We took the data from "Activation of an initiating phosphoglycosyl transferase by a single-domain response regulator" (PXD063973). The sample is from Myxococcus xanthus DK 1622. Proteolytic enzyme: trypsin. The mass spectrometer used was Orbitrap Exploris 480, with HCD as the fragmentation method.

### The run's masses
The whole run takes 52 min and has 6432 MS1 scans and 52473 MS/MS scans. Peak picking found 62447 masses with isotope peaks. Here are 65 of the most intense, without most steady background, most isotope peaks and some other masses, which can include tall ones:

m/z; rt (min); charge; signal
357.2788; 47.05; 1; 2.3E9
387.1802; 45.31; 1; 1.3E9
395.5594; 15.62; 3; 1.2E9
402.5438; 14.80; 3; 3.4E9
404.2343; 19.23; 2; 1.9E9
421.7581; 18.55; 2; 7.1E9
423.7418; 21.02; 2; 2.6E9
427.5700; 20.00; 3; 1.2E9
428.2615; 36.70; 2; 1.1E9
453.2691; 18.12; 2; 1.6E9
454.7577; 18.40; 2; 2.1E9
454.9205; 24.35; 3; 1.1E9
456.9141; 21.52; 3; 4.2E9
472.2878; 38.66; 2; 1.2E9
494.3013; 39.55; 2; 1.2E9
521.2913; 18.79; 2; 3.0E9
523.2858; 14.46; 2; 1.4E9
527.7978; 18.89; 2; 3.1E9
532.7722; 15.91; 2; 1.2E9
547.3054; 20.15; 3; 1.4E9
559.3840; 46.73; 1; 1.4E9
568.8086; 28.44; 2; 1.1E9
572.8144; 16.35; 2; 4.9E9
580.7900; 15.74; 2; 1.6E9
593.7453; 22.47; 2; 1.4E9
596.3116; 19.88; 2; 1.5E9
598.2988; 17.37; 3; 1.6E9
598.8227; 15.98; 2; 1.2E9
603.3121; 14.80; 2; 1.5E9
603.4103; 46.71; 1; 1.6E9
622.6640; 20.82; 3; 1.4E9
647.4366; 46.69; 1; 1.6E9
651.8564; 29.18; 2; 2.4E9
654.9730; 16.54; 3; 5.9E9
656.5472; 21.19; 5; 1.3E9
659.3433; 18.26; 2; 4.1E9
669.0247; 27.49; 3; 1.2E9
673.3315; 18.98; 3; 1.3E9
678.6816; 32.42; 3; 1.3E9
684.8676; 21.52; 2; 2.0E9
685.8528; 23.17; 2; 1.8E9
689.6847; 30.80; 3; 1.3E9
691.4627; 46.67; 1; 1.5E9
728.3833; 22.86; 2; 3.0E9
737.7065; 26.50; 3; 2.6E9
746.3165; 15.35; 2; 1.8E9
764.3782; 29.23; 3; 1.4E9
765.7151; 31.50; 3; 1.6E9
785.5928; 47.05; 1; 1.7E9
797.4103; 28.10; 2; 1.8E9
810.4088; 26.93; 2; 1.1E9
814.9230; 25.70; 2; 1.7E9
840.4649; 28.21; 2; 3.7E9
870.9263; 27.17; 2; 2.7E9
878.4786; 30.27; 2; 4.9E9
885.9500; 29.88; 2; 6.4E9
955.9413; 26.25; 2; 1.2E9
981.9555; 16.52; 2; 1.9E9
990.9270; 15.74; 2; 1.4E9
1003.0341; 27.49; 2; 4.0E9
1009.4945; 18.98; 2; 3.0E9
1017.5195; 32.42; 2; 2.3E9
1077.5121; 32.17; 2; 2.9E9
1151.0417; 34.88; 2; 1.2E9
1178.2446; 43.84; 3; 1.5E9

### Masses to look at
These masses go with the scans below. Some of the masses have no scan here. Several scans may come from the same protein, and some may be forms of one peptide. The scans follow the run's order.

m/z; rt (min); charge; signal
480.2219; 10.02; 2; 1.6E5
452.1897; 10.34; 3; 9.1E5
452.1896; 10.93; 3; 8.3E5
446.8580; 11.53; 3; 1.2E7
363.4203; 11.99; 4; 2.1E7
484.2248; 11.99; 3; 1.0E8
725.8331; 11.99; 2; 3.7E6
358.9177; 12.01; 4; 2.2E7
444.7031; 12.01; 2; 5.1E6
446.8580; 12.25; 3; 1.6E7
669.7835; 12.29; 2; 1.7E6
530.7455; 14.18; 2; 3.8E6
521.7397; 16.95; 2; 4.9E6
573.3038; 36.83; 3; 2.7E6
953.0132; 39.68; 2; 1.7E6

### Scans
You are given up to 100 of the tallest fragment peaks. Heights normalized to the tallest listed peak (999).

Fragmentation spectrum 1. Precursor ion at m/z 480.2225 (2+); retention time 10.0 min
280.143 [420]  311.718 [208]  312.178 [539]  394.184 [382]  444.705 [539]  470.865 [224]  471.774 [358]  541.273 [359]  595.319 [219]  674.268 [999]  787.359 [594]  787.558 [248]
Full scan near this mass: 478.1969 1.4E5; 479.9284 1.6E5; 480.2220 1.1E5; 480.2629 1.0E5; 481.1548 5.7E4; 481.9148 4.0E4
Ions assigned: y2+ (312.178) | y6++ (394.184) | y7++ (444.705) | y5+ (674.268) | y6+ (787.359)
Peptide call: ATLSC(+57.02)DHR
Confidence: secure

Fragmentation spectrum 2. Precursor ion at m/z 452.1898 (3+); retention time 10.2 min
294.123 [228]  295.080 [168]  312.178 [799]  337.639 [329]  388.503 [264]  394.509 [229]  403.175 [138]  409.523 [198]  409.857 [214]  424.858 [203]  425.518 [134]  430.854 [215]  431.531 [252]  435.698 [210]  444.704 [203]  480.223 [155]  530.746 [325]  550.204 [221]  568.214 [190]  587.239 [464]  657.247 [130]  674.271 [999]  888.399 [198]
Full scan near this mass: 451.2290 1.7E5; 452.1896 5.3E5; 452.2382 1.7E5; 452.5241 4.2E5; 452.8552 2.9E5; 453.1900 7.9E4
Relative to scan 1, this peptide measures about 395.12 Da heavier. Recurring here: scan 1's y2+, y5+ and y7++.
Ions assigned: y4++ (294.123) | b2+ (295.080) | y2+ (312.178) | y5++ (337.639) | y7-H2O++ (435.698) | y7++ (444.704) | y8++ (480.223) | y9++ (530.746) | b5-H2O+ (550.204) | b5+ (568.214) | y4+ (587.239) | y5-NH3+ (657.247) | y5+ (674.271) | y7+ (888.399)
Peptide call: M(+15.99)M(+15.99)TATLSC(+57.02)DHR
Confidence: secure

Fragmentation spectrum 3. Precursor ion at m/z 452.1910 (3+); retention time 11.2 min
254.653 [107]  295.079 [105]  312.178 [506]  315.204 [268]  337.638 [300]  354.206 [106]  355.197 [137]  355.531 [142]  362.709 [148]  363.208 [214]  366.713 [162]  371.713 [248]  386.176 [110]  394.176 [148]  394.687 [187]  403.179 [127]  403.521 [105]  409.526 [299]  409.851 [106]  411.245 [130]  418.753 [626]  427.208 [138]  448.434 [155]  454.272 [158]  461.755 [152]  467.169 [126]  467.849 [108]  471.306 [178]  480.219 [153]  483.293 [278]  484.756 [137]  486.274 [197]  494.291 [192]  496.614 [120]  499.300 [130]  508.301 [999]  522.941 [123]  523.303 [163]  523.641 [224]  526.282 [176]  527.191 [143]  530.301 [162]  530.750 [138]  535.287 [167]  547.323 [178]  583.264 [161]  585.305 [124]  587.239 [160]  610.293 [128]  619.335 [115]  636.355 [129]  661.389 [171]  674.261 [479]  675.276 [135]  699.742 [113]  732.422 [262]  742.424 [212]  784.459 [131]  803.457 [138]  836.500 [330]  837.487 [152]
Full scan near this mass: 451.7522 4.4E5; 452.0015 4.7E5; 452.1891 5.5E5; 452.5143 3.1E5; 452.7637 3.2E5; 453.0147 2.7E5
Same precursor as scan 2. The peaks in common include that scan's b2+, y2+, y4+, y5+, y5++, y8++ and y9++.
Ions assigned: b2+ (295.079) | y2+ (312.178) | y5++ (337.638) | y6++ (394.176) | y10+++ (403.179) | y3+ (427.208) | b4+ (467.169) | y8++ (480.219) | y9++ (530.750) | y4+ (587.239) | y5+ (674.261)
Peptide call: M(+15.99)M(+15.99)TATLSC(+57.02)DHR
Confidence: secure
Probably mixed in: RTLGAKDPETVQPHVR, 4+, precursor 451.75. Ions: y3+ (411.245) | b5+ (499.300) | y4+ (508.301) | y5+ (636.355) | b7+ (742.424)

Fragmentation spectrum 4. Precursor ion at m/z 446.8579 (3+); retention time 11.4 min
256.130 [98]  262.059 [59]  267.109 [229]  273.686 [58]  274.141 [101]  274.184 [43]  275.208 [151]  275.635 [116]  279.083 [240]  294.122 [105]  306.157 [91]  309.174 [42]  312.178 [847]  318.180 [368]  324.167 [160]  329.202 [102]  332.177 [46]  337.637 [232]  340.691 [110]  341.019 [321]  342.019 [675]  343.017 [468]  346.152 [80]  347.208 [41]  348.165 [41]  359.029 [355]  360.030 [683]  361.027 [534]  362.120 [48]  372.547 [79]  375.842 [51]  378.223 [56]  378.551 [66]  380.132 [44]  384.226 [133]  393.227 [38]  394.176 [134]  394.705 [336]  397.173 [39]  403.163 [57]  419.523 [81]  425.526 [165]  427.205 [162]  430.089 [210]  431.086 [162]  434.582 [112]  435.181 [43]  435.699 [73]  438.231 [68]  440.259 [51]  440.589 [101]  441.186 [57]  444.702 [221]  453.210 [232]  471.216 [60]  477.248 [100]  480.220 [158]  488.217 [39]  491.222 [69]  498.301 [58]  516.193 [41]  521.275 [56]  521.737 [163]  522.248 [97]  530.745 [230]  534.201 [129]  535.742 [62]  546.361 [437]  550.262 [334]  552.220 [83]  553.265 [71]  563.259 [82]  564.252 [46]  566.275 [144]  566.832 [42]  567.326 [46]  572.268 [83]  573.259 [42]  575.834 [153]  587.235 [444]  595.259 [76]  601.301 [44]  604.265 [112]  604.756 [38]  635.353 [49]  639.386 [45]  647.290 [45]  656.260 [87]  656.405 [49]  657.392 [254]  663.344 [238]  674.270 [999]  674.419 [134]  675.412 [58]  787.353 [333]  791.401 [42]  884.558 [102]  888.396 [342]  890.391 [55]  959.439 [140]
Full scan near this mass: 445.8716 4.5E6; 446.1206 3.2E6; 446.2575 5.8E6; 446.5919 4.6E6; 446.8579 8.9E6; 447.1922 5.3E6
Compared with scan 2, this peptide measures about 16.00 Da lighter. Shared peaks include that scan's y4+, y4++, y5+, y5++, y7+, y7++, y8++ and y9++. Moved by the same mass: that scan's b2+ to 279.083, b5+ to 552.220.
Ions assigned: TAT-H2O internal (256.130) | TAT internal (274.141) | b2+ (279.083) | y4++ (294.122) | y2+ (312.178) | y5++ (337.637) | b3-H2O+ (362.120) | b3+ (380.132) | y6++ (394.176) | precursor-CH4SO+++ (425.526) | y3+ (427.205) | y7-H2O++ (435.699) | precursor-NH3+++ (441.186) | y7++ (444.702) | y8-H2O++ (471.216) | y8++ (480.220) | b5-CH4SO+ (488.217) | y9-H2O++ (521.737) | y9++ (530.745) | b5-H2O+ (534.201) | b5+ (552.220) | y10-CH4SO++ (572.268) | y4+ (587.235) | y10-H2O++ (595.259) | b6-CH4SO+ (601.301) | y10++ (604.265) | b6-H2O+ (647.290) | y5-H2O+ (656.260) | y5+ (674.270) | y6+ (787.353) | y7+ (888.396) | y8+ (959.439)
Peptide call: MM(+15.99)TATLSC(+57.02)DHR
Confidence: probable
Alternative assignments: M(+15.99)MTATLSC(+57.02)DHR [outside chance]

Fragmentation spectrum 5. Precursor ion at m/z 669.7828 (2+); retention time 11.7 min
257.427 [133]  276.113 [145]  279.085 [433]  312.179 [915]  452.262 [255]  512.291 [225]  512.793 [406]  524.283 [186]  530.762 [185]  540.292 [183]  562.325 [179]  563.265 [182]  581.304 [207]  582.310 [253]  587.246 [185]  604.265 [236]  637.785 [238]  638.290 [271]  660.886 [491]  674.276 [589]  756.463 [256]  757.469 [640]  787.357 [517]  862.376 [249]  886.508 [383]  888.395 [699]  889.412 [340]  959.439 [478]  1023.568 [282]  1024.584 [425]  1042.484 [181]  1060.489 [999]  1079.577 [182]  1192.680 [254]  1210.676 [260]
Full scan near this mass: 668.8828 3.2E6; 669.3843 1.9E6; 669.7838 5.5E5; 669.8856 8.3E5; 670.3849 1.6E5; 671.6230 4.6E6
The same neutral mass as scan 4, in a different charge state and at about the same time. Recurring here: that scan's b2+, y2+, y4+, y5+, y6+, y7+, y8+ and y10++.
Ions assigned: b2+ (279.085) | y2+ (312.179) | y4+ (587.246) | y10++ (604.265) | precursor-CH4SO++ (637.785) | precursor-CH4SO++ iso1 (638.290) | y5+ (674.276) | y6+ (787.357) | y7+ (888.395) | y8+ (959.439) | y9-H2O+ (1042.484) | y9+ (1060.489)
Peptide call: MM(+15.99)TATLSC(+57.02)DHR
Confidence: probable

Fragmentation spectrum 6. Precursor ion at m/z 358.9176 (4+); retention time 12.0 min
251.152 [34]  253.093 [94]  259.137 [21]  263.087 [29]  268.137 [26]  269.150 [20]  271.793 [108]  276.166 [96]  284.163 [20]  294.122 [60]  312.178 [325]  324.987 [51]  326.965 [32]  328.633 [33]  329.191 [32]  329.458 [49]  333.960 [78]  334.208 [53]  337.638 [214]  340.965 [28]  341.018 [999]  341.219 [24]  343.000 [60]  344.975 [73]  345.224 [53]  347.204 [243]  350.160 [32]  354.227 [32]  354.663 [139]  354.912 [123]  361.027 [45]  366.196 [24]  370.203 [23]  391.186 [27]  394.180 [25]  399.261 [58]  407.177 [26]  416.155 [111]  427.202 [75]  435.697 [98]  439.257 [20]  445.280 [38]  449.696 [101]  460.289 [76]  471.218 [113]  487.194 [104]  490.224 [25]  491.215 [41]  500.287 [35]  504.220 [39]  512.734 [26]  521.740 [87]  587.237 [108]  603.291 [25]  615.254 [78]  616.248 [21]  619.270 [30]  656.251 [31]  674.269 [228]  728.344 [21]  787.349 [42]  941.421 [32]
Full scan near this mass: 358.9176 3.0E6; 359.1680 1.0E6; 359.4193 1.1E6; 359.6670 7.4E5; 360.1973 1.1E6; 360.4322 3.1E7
Relative to scan 1, the neutral mass is about 473.21 Da heavier. Shared peaks include scan 1's y2+, y5+, y6+ and y6++.
Ions assigned: T(-18.01)LS internal (284.163) | y4++ (294.122) | y2+ (312.178) | y5-H2O++ (328.633) | y5++ (337.638) | precursor-NH3++++ (354.663) | precursor-NH3++++ iso1 (354.912) | b3+ (391.186) | y6++ (394.180) | y3+ (427.202) | y7++ (435.697) | y8++ (471.218) | y9-H2O++ (512.734) | y9++ (521.740) | y4+ (587.237) | y5+ (674.269) | y6+ (787.349) | y8+ (941.421)
Peptide call: KMMTAT(-18.01)LSC(+57.02)DHR
Confidence: probable

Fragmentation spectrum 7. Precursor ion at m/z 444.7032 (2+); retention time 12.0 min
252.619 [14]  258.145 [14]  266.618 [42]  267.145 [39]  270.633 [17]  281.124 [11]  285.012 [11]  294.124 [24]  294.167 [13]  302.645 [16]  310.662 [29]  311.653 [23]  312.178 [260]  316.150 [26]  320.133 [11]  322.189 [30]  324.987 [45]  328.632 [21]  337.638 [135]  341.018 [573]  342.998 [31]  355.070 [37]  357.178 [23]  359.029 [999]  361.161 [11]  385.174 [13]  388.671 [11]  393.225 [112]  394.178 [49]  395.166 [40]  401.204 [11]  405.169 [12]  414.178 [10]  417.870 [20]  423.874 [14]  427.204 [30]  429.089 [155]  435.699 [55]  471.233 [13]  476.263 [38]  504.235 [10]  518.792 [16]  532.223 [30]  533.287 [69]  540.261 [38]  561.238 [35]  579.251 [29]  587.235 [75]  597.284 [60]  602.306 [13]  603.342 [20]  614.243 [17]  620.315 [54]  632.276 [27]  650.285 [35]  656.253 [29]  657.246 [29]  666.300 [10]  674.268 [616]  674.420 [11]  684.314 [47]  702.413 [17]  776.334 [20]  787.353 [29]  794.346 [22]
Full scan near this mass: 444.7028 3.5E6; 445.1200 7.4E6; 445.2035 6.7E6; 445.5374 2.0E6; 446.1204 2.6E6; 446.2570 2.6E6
Relative to scan 1, the neutral mass is about 71.04 Da lighter. Shared peaks include scan 1's y2+, y5+, y6+ and y6++.
Ions assigned: y4++ (294.124) | y2-H2O+ (294.167) | y2+ (312.178) | y5-H2O++ (328.632) | y5++ (337.638) | y6-H2O++ (385.174) | y6++ (394.178) | y3+ (427.204) | precursor-H2O++ (435.699) | y4+ (587.235) | y5-H2O+ (656.253) | y5-NH3+ (657.246) | y5+ (674.268) | y6+ (787.353)
Peptide call: TLSC(+57.02)DHR
Confidence: secure

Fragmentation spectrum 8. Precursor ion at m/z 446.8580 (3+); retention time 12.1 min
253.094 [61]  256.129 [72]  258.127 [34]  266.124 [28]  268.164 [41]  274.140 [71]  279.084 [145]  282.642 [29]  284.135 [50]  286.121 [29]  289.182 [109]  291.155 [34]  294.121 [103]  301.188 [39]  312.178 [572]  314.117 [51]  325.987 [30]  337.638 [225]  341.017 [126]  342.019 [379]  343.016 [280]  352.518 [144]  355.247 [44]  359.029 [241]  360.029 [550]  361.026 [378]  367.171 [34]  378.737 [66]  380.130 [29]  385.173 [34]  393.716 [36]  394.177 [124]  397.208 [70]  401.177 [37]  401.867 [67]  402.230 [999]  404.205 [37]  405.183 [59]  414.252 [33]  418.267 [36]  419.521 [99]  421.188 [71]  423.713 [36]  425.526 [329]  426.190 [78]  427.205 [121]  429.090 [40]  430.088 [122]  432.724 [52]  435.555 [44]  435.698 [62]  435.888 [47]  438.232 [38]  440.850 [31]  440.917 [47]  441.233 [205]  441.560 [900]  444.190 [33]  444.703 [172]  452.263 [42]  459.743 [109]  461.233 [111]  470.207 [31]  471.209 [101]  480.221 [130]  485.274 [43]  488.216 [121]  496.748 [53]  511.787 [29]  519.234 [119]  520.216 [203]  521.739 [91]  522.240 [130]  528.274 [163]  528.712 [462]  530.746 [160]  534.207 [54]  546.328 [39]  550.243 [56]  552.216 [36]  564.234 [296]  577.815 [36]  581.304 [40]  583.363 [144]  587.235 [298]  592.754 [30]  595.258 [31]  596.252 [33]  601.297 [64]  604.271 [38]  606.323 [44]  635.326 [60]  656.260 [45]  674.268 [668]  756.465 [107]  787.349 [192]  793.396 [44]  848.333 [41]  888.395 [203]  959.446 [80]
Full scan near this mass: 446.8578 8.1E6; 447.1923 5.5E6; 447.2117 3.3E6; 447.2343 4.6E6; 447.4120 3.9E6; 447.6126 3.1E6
Same precursor as scan 4. The peaks in common include that scan's y6+, y6++, y7+, y7++, y8+, y8++, y9++ and y10++.
Ions assigned: TAT-H2O internal (256.129) | TAT internal (274.140) | b2+ (279.084) | y4++ (294.121) | y2+ (312.178) | y5++ (337.638) | b3+ (380.130) | y6-H2O++ (385.173) | y6++ (394.177) | precursor-CH4SO+++ (425.526) | y3+ (427.205) | y7-H2O++ (435.698) | precursor-H2O+++ (440.850) | y7++ (444.703) | y8++ (480.221) | b5-CH4SO+ (488.216) | y9-H2O++ (521.739) | y9++ (530.746) | b5-H2O+ (534.207) | b5+ (552.216) | y4+ (587.235) | y10-H2O++ (595.258) | b6-CH4SO+ (601.297) | y10++ (604.271) | y5-H2O+ (656.260) | y5+ (674.268) | y6+ (787.349) | y7+ (888.395) | y8+ (959.446)
Peptide call: MM(+15.99)TATLSC(+57.02)DHR
Confidence: favoured
Alternative assignments: M(+15.99)MTATLSC(+57.02)DHR [outside chance]
Probably mixed in: KSVHEPLQTGIK, 3+, precursor 446.26. Ions: y4+ (418.267) | b4+ (452.263) | y5+ (546.328) | b5+ (581.304) | y7+ (756.465)

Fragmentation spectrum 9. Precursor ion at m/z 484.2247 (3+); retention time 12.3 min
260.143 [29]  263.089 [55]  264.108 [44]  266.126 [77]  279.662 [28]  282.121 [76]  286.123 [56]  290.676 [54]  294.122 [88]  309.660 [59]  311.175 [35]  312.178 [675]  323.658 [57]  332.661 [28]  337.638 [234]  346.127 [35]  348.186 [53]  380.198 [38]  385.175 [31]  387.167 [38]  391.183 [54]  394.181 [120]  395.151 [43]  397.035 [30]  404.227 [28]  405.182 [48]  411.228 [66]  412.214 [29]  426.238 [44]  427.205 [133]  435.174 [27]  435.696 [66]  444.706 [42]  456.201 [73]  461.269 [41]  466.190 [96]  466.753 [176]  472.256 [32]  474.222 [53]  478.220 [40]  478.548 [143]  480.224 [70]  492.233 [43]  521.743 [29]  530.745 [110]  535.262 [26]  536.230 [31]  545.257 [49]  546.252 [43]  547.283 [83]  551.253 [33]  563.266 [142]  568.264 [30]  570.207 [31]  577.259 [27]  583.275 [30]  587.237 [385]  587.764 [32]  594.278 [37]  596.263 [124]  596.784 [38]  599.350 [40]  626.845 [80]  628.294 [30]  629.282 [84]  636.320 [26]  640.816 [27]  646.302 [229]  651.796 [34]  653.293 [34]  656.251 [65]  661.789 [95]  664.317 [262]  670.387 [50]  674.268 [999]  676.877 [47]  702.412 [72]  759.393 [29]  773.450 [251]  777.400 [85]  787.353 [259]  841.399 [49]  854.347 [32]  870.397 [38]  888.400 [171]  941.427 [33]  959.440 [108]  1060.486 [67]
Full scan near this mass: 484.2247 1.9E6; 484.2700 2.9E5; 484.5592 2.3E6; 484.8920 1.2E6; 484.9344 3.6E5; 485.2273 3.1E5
Against scan 6, the neutral mass is about 18.01 Da heavier. Recurring here: scan 6's y2+, y3+, y4+, y4++, y5+, y5++, y6+ and y6++. Moved by the same mass, divided by the ion's charge: scan 6's y7++ to 444.706, y8+ to 959.440, y8++ to 480.224, y9++ to 530.745.
Ions assigned: b2+ (260.143) | MM internal (263.089) | y4++ (294.122) | y2+ (312.178) | b6-H2O++ (323.658) | b6++ (332.661) | y5++ (337.638) | b7-H2O++ (380.198) | y6-H2O++ (385.175) | b3+ (391.183) | y6++ (394.181) | MTAT internal (405.182) | y3+ (427.205) | MMTA internal (435.174) | y7-H2O++ (435.696) | y7++ (444.706) | b4-H2O+ (474.222) | precursor-H2O+++ (478.220) | precursor-NH3+++ (478.548) | y8++ (480.224) | b4+ (492.233) | y9-H2O++ (521.743) | y9++ (530.745) | b5-H2O+ (545.257) | b5+ (563.266) | y4-NH3+ (570.207) | y4+ (587.237) | y10++ (596.263) | a6+ (636.320) | b6-H2O+ (646.302) | y5-H2O+ (656.251) | y11++ (661.789) | b6+ (664.317) | y5+ (674.268) | b7-H2O+ (759.393) | b7+ (777.400) | y6+ (787.353) | y7-H2O+ (870.397) | y7+ (888.400) | y8-H2O+ (941.427) | y8+ (959.440) | y9+ (1060.486)
Peptide call: KMMTATLSC(+57.02)DHR
Confidence: secure

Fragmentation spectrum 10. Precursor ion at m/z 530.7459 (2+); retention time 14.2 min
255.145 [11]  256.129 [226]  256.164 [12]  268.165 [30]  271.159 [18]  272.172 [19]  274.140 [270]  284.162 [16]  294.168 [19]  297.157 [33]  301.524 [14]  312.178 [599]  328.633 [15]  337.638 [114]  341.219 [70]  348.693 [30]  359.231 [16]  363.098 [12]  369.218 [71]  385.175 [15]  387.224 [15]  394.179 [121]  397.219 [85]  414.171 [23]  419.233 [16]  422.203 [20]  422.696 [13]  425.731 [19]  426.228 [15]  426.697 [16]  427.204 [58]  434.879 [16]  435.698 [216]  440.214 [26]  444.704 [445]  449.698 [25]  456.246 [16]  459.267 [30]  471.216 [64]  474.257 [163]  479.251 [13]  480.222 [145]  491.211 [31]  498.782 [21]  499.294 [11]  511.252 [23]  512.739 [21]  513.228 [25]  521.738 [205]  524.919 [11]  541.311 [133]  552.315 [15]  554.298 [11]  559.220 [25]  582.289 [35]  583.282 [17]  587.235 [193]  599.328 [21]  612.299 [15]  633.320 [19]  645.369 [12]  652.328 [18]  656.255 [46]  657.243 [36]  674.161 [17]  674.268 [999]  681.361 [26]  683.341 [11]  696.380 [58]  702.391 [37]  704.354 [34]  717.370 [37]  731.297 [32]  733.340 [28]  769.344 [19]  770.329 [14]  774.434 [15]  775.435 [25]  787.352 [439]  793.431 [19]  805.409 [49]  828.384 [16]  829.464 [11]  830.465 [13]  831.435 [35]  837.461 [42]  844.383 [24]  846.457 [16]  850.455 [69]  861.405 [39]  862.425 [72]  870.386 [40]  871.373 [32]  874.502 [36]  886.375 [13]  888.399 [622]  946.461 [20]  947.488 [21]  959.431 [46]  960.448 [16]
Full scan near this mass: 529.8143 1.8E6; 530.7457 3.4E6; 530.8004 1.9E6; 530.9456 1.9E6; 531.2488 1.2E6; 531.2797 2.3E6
Relative to scan 1, the neutral mass is about 101.05 Da heavier. Recurring here: that scan's y2+, y5+, y6+, y6++ and y7++.
Ions assigned: b3-H2O+ (256.129) | b3+ (274.140) | y2-H2O+ (294.168) | y2+ (312.178) | y5-H2O++ (328.633) | y5++ (337.638) | a4+ (359.231) | SC(+57.02)D internal (363.098) | y6-H2O++ (385.175) | b4+ (387.224) | y6++ (394.179) | y3+ (427.204) | y7-H2O++ (435.698) | y7++ (444.704) | b5-H2O+ (456.246) | y8-H2O++ (471.216) | b5+ (474.257) | y8++ (480.222) | precursor-H2O++ (521.738) | y4+ (587.235) | y5-H2O+ (656.255) | y5-NH3+ (657.243) | y5+ (674.268) | b7-H2O+ (731.297) | y6-H2O+ (769.344) | y6-NH3+ (770.329) | y6+ (787.352) | y7-H2O+ (870.386) | y7-NH3+ (871.373) | b8+ (886.375) | y7+ (888.399) | y8+ (959.431)
Peptide call: TATLSC(+57.02)DHR
Confidence: secure

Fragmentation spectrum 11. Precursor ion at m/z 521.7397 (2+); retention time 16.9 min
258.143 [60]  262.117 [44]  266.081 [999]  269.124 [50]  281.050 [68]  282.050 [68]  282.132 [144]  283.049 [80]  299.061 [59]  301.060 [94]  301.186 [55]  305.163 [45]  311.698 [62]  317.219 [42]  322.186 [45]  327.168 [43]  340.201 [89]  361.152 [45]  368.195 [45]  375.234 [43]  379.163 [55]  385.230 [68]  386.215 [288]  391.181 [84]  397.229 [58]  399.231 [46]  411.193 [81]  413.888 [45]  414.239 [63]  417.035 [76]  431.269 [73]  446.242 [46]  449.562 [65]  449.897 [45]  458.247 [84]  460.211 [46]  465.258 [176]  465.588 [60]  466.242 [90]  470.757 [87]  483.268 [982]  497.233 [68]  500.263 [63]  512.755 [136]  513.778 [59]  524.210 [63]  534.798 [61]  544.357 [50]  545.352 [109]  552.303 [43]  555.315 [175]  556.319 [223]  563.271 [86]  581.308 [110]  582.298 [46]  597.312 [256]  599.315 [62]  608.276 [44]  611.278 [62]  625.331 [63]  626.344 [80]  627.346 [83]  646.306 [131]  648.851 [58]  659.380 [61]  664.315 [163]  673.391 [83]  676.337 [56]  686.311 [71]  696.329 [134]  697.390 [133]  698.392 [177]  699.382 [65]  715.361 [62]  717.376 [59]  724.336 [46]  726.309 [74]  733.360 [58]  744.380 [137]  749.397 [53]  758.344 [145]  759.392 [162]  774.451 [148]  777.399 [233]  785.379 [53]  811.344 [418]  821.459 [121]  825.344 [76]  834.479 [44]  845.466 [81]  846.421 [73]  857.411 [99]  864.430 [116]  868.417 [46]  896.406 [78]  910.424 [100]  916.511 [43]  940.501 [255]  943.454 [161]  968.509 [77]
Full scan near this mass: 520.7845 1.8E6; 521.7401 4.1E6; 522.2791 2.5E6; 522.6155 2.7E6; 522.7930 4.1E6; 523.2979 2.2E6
Against scan 9, this peptide measures about 408.19 Da lighter. Shared peaks include scan 9's b3+, b5+, b6+ and b7+. Moved by the same mass: that scan's y5+ to 266.081 (y2+ here), y6+ to 379.163 (y3+ here).
Ions assigned: y2+ (266.081) | b5++ (282.132) | y3-H2O+ (361.152) | y3+ (379.163) | b3+ (391.181) | b5+ (563.271) | b6-H2O+ (646.306) | b6+ (664.315) | b7-H2O+ (759.392) | b7+ (777.399) | b8-H2O+ (846.421) | b8+ (864.430)
Peptide call: KMMTATLSC(+57.02)
Confidence: probable

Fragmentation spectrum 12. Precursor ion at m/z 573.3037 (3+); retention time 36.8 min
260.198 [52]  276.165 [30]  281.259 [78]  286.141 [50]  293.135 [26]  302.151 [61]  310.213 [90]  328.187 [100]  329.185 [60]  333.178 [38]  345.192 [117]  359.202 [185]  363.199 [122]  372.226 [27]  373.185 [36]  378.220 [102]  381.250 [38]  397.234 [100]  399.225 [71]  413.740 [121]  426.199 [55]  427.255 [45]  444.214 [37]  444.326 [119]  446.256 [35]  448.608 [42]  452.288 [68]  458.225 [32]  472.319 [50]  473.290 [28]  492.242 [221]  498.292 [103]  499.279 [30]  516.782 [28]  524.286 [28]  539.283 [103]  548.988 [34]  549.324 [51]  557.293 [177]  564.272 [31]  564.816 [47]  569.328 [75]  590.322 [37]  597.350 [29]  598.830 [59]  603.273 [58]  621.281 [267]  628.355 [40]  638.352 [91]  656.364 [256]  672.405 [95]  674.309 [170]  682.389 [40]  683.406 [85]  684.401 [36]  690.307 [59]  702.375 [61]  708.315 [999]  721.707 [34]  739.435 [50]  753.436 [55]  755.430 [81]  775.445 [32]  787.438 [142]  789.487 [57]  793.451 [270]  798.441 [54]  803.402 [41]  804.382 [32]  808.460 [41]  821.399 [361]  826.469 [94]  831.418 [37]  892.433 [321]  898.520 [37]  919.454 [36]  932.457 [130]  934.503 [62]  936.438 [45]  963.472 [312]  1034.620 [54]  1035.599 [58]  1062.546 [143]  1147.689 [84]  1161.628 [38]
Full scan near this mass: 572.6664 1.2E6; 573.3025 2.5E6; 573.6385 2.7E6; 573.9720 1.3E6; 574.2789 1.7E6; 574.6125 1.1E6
Ions assigned: y2+ (276.165) | AVD internal (286.141) | VDL internal (328.187) | b4+ (329.185) | y3-H2O+ (345.192) | y3+ (363.199) | AVDL internal (399.225) | b5-H2O+ (426.199) | VDLV internal (427.255) | b5+ (444.214) | y4+ (492.242) | b6-H2O+ (539.283) | b6+ (557.293) | y5-H2O+ (603.273) | y5+ (621.281) | b7-H2O+ (638.352) | b7+ (656.364) | y6-H2O+ (690.307) | y6+ (708.315) | b8+ (755.430) | y7-H2O+ (803.402) | y7-NH3+ (804.382) | b9-H2O+ (808.460) | y7+ (821.399) | b9+ (826.469) | y8+ (892.433) | y9+ (963.472) | y10+ (1062.546) | y11+ (1161.628)
Peptide call: SAAVDLVVAAISEESTR
Confidence: secure
Probably mixed in: APGFPVLAAVPHIIEGK, 3+, precursor 572.67. Ions: y3+ (333.178) | b4+ (373.185) | b7+ (682.389) | y11+ (1147.689)

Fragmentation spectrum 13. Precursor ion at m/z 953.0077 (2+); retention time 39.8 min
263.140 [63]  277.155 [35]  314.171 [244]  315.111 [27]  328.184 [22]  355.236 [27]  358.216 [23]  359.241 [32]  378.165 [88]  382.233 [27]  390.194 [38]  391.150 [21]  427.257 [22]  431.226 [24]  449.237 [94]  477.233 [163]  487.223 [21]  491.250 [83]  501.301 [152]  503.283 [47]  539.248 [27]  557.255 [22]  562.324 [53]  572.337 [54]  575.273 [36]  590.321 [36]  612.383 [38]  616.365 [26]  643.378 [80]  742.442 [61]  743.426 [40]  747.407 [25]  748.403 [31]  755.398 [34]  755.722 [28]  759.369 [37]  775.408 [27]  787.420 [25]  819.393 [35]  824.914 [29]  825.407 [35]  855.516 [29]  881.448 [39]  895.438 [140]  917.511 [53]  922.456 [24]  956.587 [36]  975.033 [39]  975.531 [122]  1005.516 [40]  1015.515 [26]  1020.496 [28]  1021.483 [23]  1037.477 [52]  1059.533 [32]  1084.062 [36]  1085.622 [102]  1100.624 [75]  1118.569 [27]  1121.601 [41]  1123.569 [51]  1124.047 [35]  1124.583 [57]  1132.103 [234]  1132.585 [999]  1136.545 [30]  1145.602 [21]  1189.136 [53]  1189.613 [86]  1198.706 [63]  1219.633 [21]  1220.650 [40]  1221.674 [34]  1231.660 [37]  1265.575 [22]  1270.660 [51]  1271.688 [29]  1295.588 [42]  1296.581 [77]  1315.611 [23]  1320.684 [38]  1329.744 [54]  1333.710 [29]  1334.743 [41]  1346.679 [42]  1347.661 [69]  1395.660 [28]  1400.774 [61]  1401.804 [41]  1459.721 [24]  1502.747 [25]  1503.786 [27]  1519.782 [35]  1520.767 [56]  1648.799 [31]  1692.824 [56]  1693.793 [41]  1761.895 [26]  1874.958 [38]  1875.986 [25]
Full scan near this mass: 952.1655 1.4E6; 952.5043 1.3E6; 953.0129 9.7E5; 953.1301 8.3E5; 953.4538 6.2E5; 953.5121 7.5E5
Ions assigned: b4+ (391.150) | y5+ (501.301) | b6-H2O+ (557.255) | y6+ (572.337) | b6+ (575.273) | y7+ (643.378) | y8+ (742.442) | b8+ (819.393) | y9+ (855.516) | y10+ (956.587) | y11+ (1085.622) | y12+ (1198.706) | y13+ (1329.744) | y14+ (1400.774)
Peptide call: TDSSLAMIETLVAAPGLSK via the M+1 peak
Confidence: probable

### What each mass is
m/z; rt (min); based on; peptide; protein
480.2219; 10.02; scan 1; ATLSC(+57.02)DHR; pdhC
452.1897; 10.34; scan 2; M(+15.99)M(+15.99)TATLSC(+57.02)DHR; pdhC
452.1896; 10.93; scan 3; M(+15.99)M(+15.99)TATLSC(+57.02)DHR; pdhC
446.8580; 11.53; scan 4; MM(+15.99)TATLSC(+57.02)DHR (site uncertain); pdhC
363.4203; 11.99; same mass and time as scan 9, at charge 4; KMMTATLSC(+57.02)DHR; pdhC
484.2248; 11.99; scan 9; KMMTATLSC(+57.02)DHR; pdhC
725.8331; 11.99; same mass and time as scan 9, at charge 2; KMMTATLSC(+57.02)DHR; pdhC
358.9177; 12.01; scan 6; KMMTAT(-18.01)LSC(+57.02)DHR; pdhC
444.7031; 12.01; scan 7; TLSC(+57.02)DHR; pdhC
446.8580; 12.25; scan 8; MM(+15.99)TATLSC(+57.02)DHR (site uncertain); pdhC
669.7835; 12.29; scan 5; MM(+15.99)TATLSC(+57.02)DHR; pdhC
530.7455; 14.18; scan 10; TATLSC(+57.02)DHR; pdhC
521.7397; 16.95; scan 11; KMMTATLSC(+57.02); pdhC
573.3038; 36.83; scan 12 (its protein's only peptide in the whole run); SAAVDLVVAAISEESTR; N-acetyltransferase domain-containing protein (Q1D3Q4) (rests on one peptide)
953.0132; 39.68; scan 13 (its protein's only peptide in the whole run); TDSSLAMIETLVAAPGLSK via the M+1 peak; N-acetyltransferase domain-containing protein (Q1D3Q4) (rests on one peptide)

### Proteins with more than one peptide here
- Scans 1, 2, 3, 4, 5, 6, 7, 8, 9, 10 and 11: 6 peptides of Acetyltransferase component of pyruvate dehydrogenase complex (pdhC, Q1D8Y6). These scans cover residues 490-501 of its 527 residues.
- Scans 12 and 13: 2 peptides of N-acetyltransferase domain-containing protein (MXAN_4551, Q1D3Q4). These scans cover residues 49-67 and 71-87 of its 126 residues.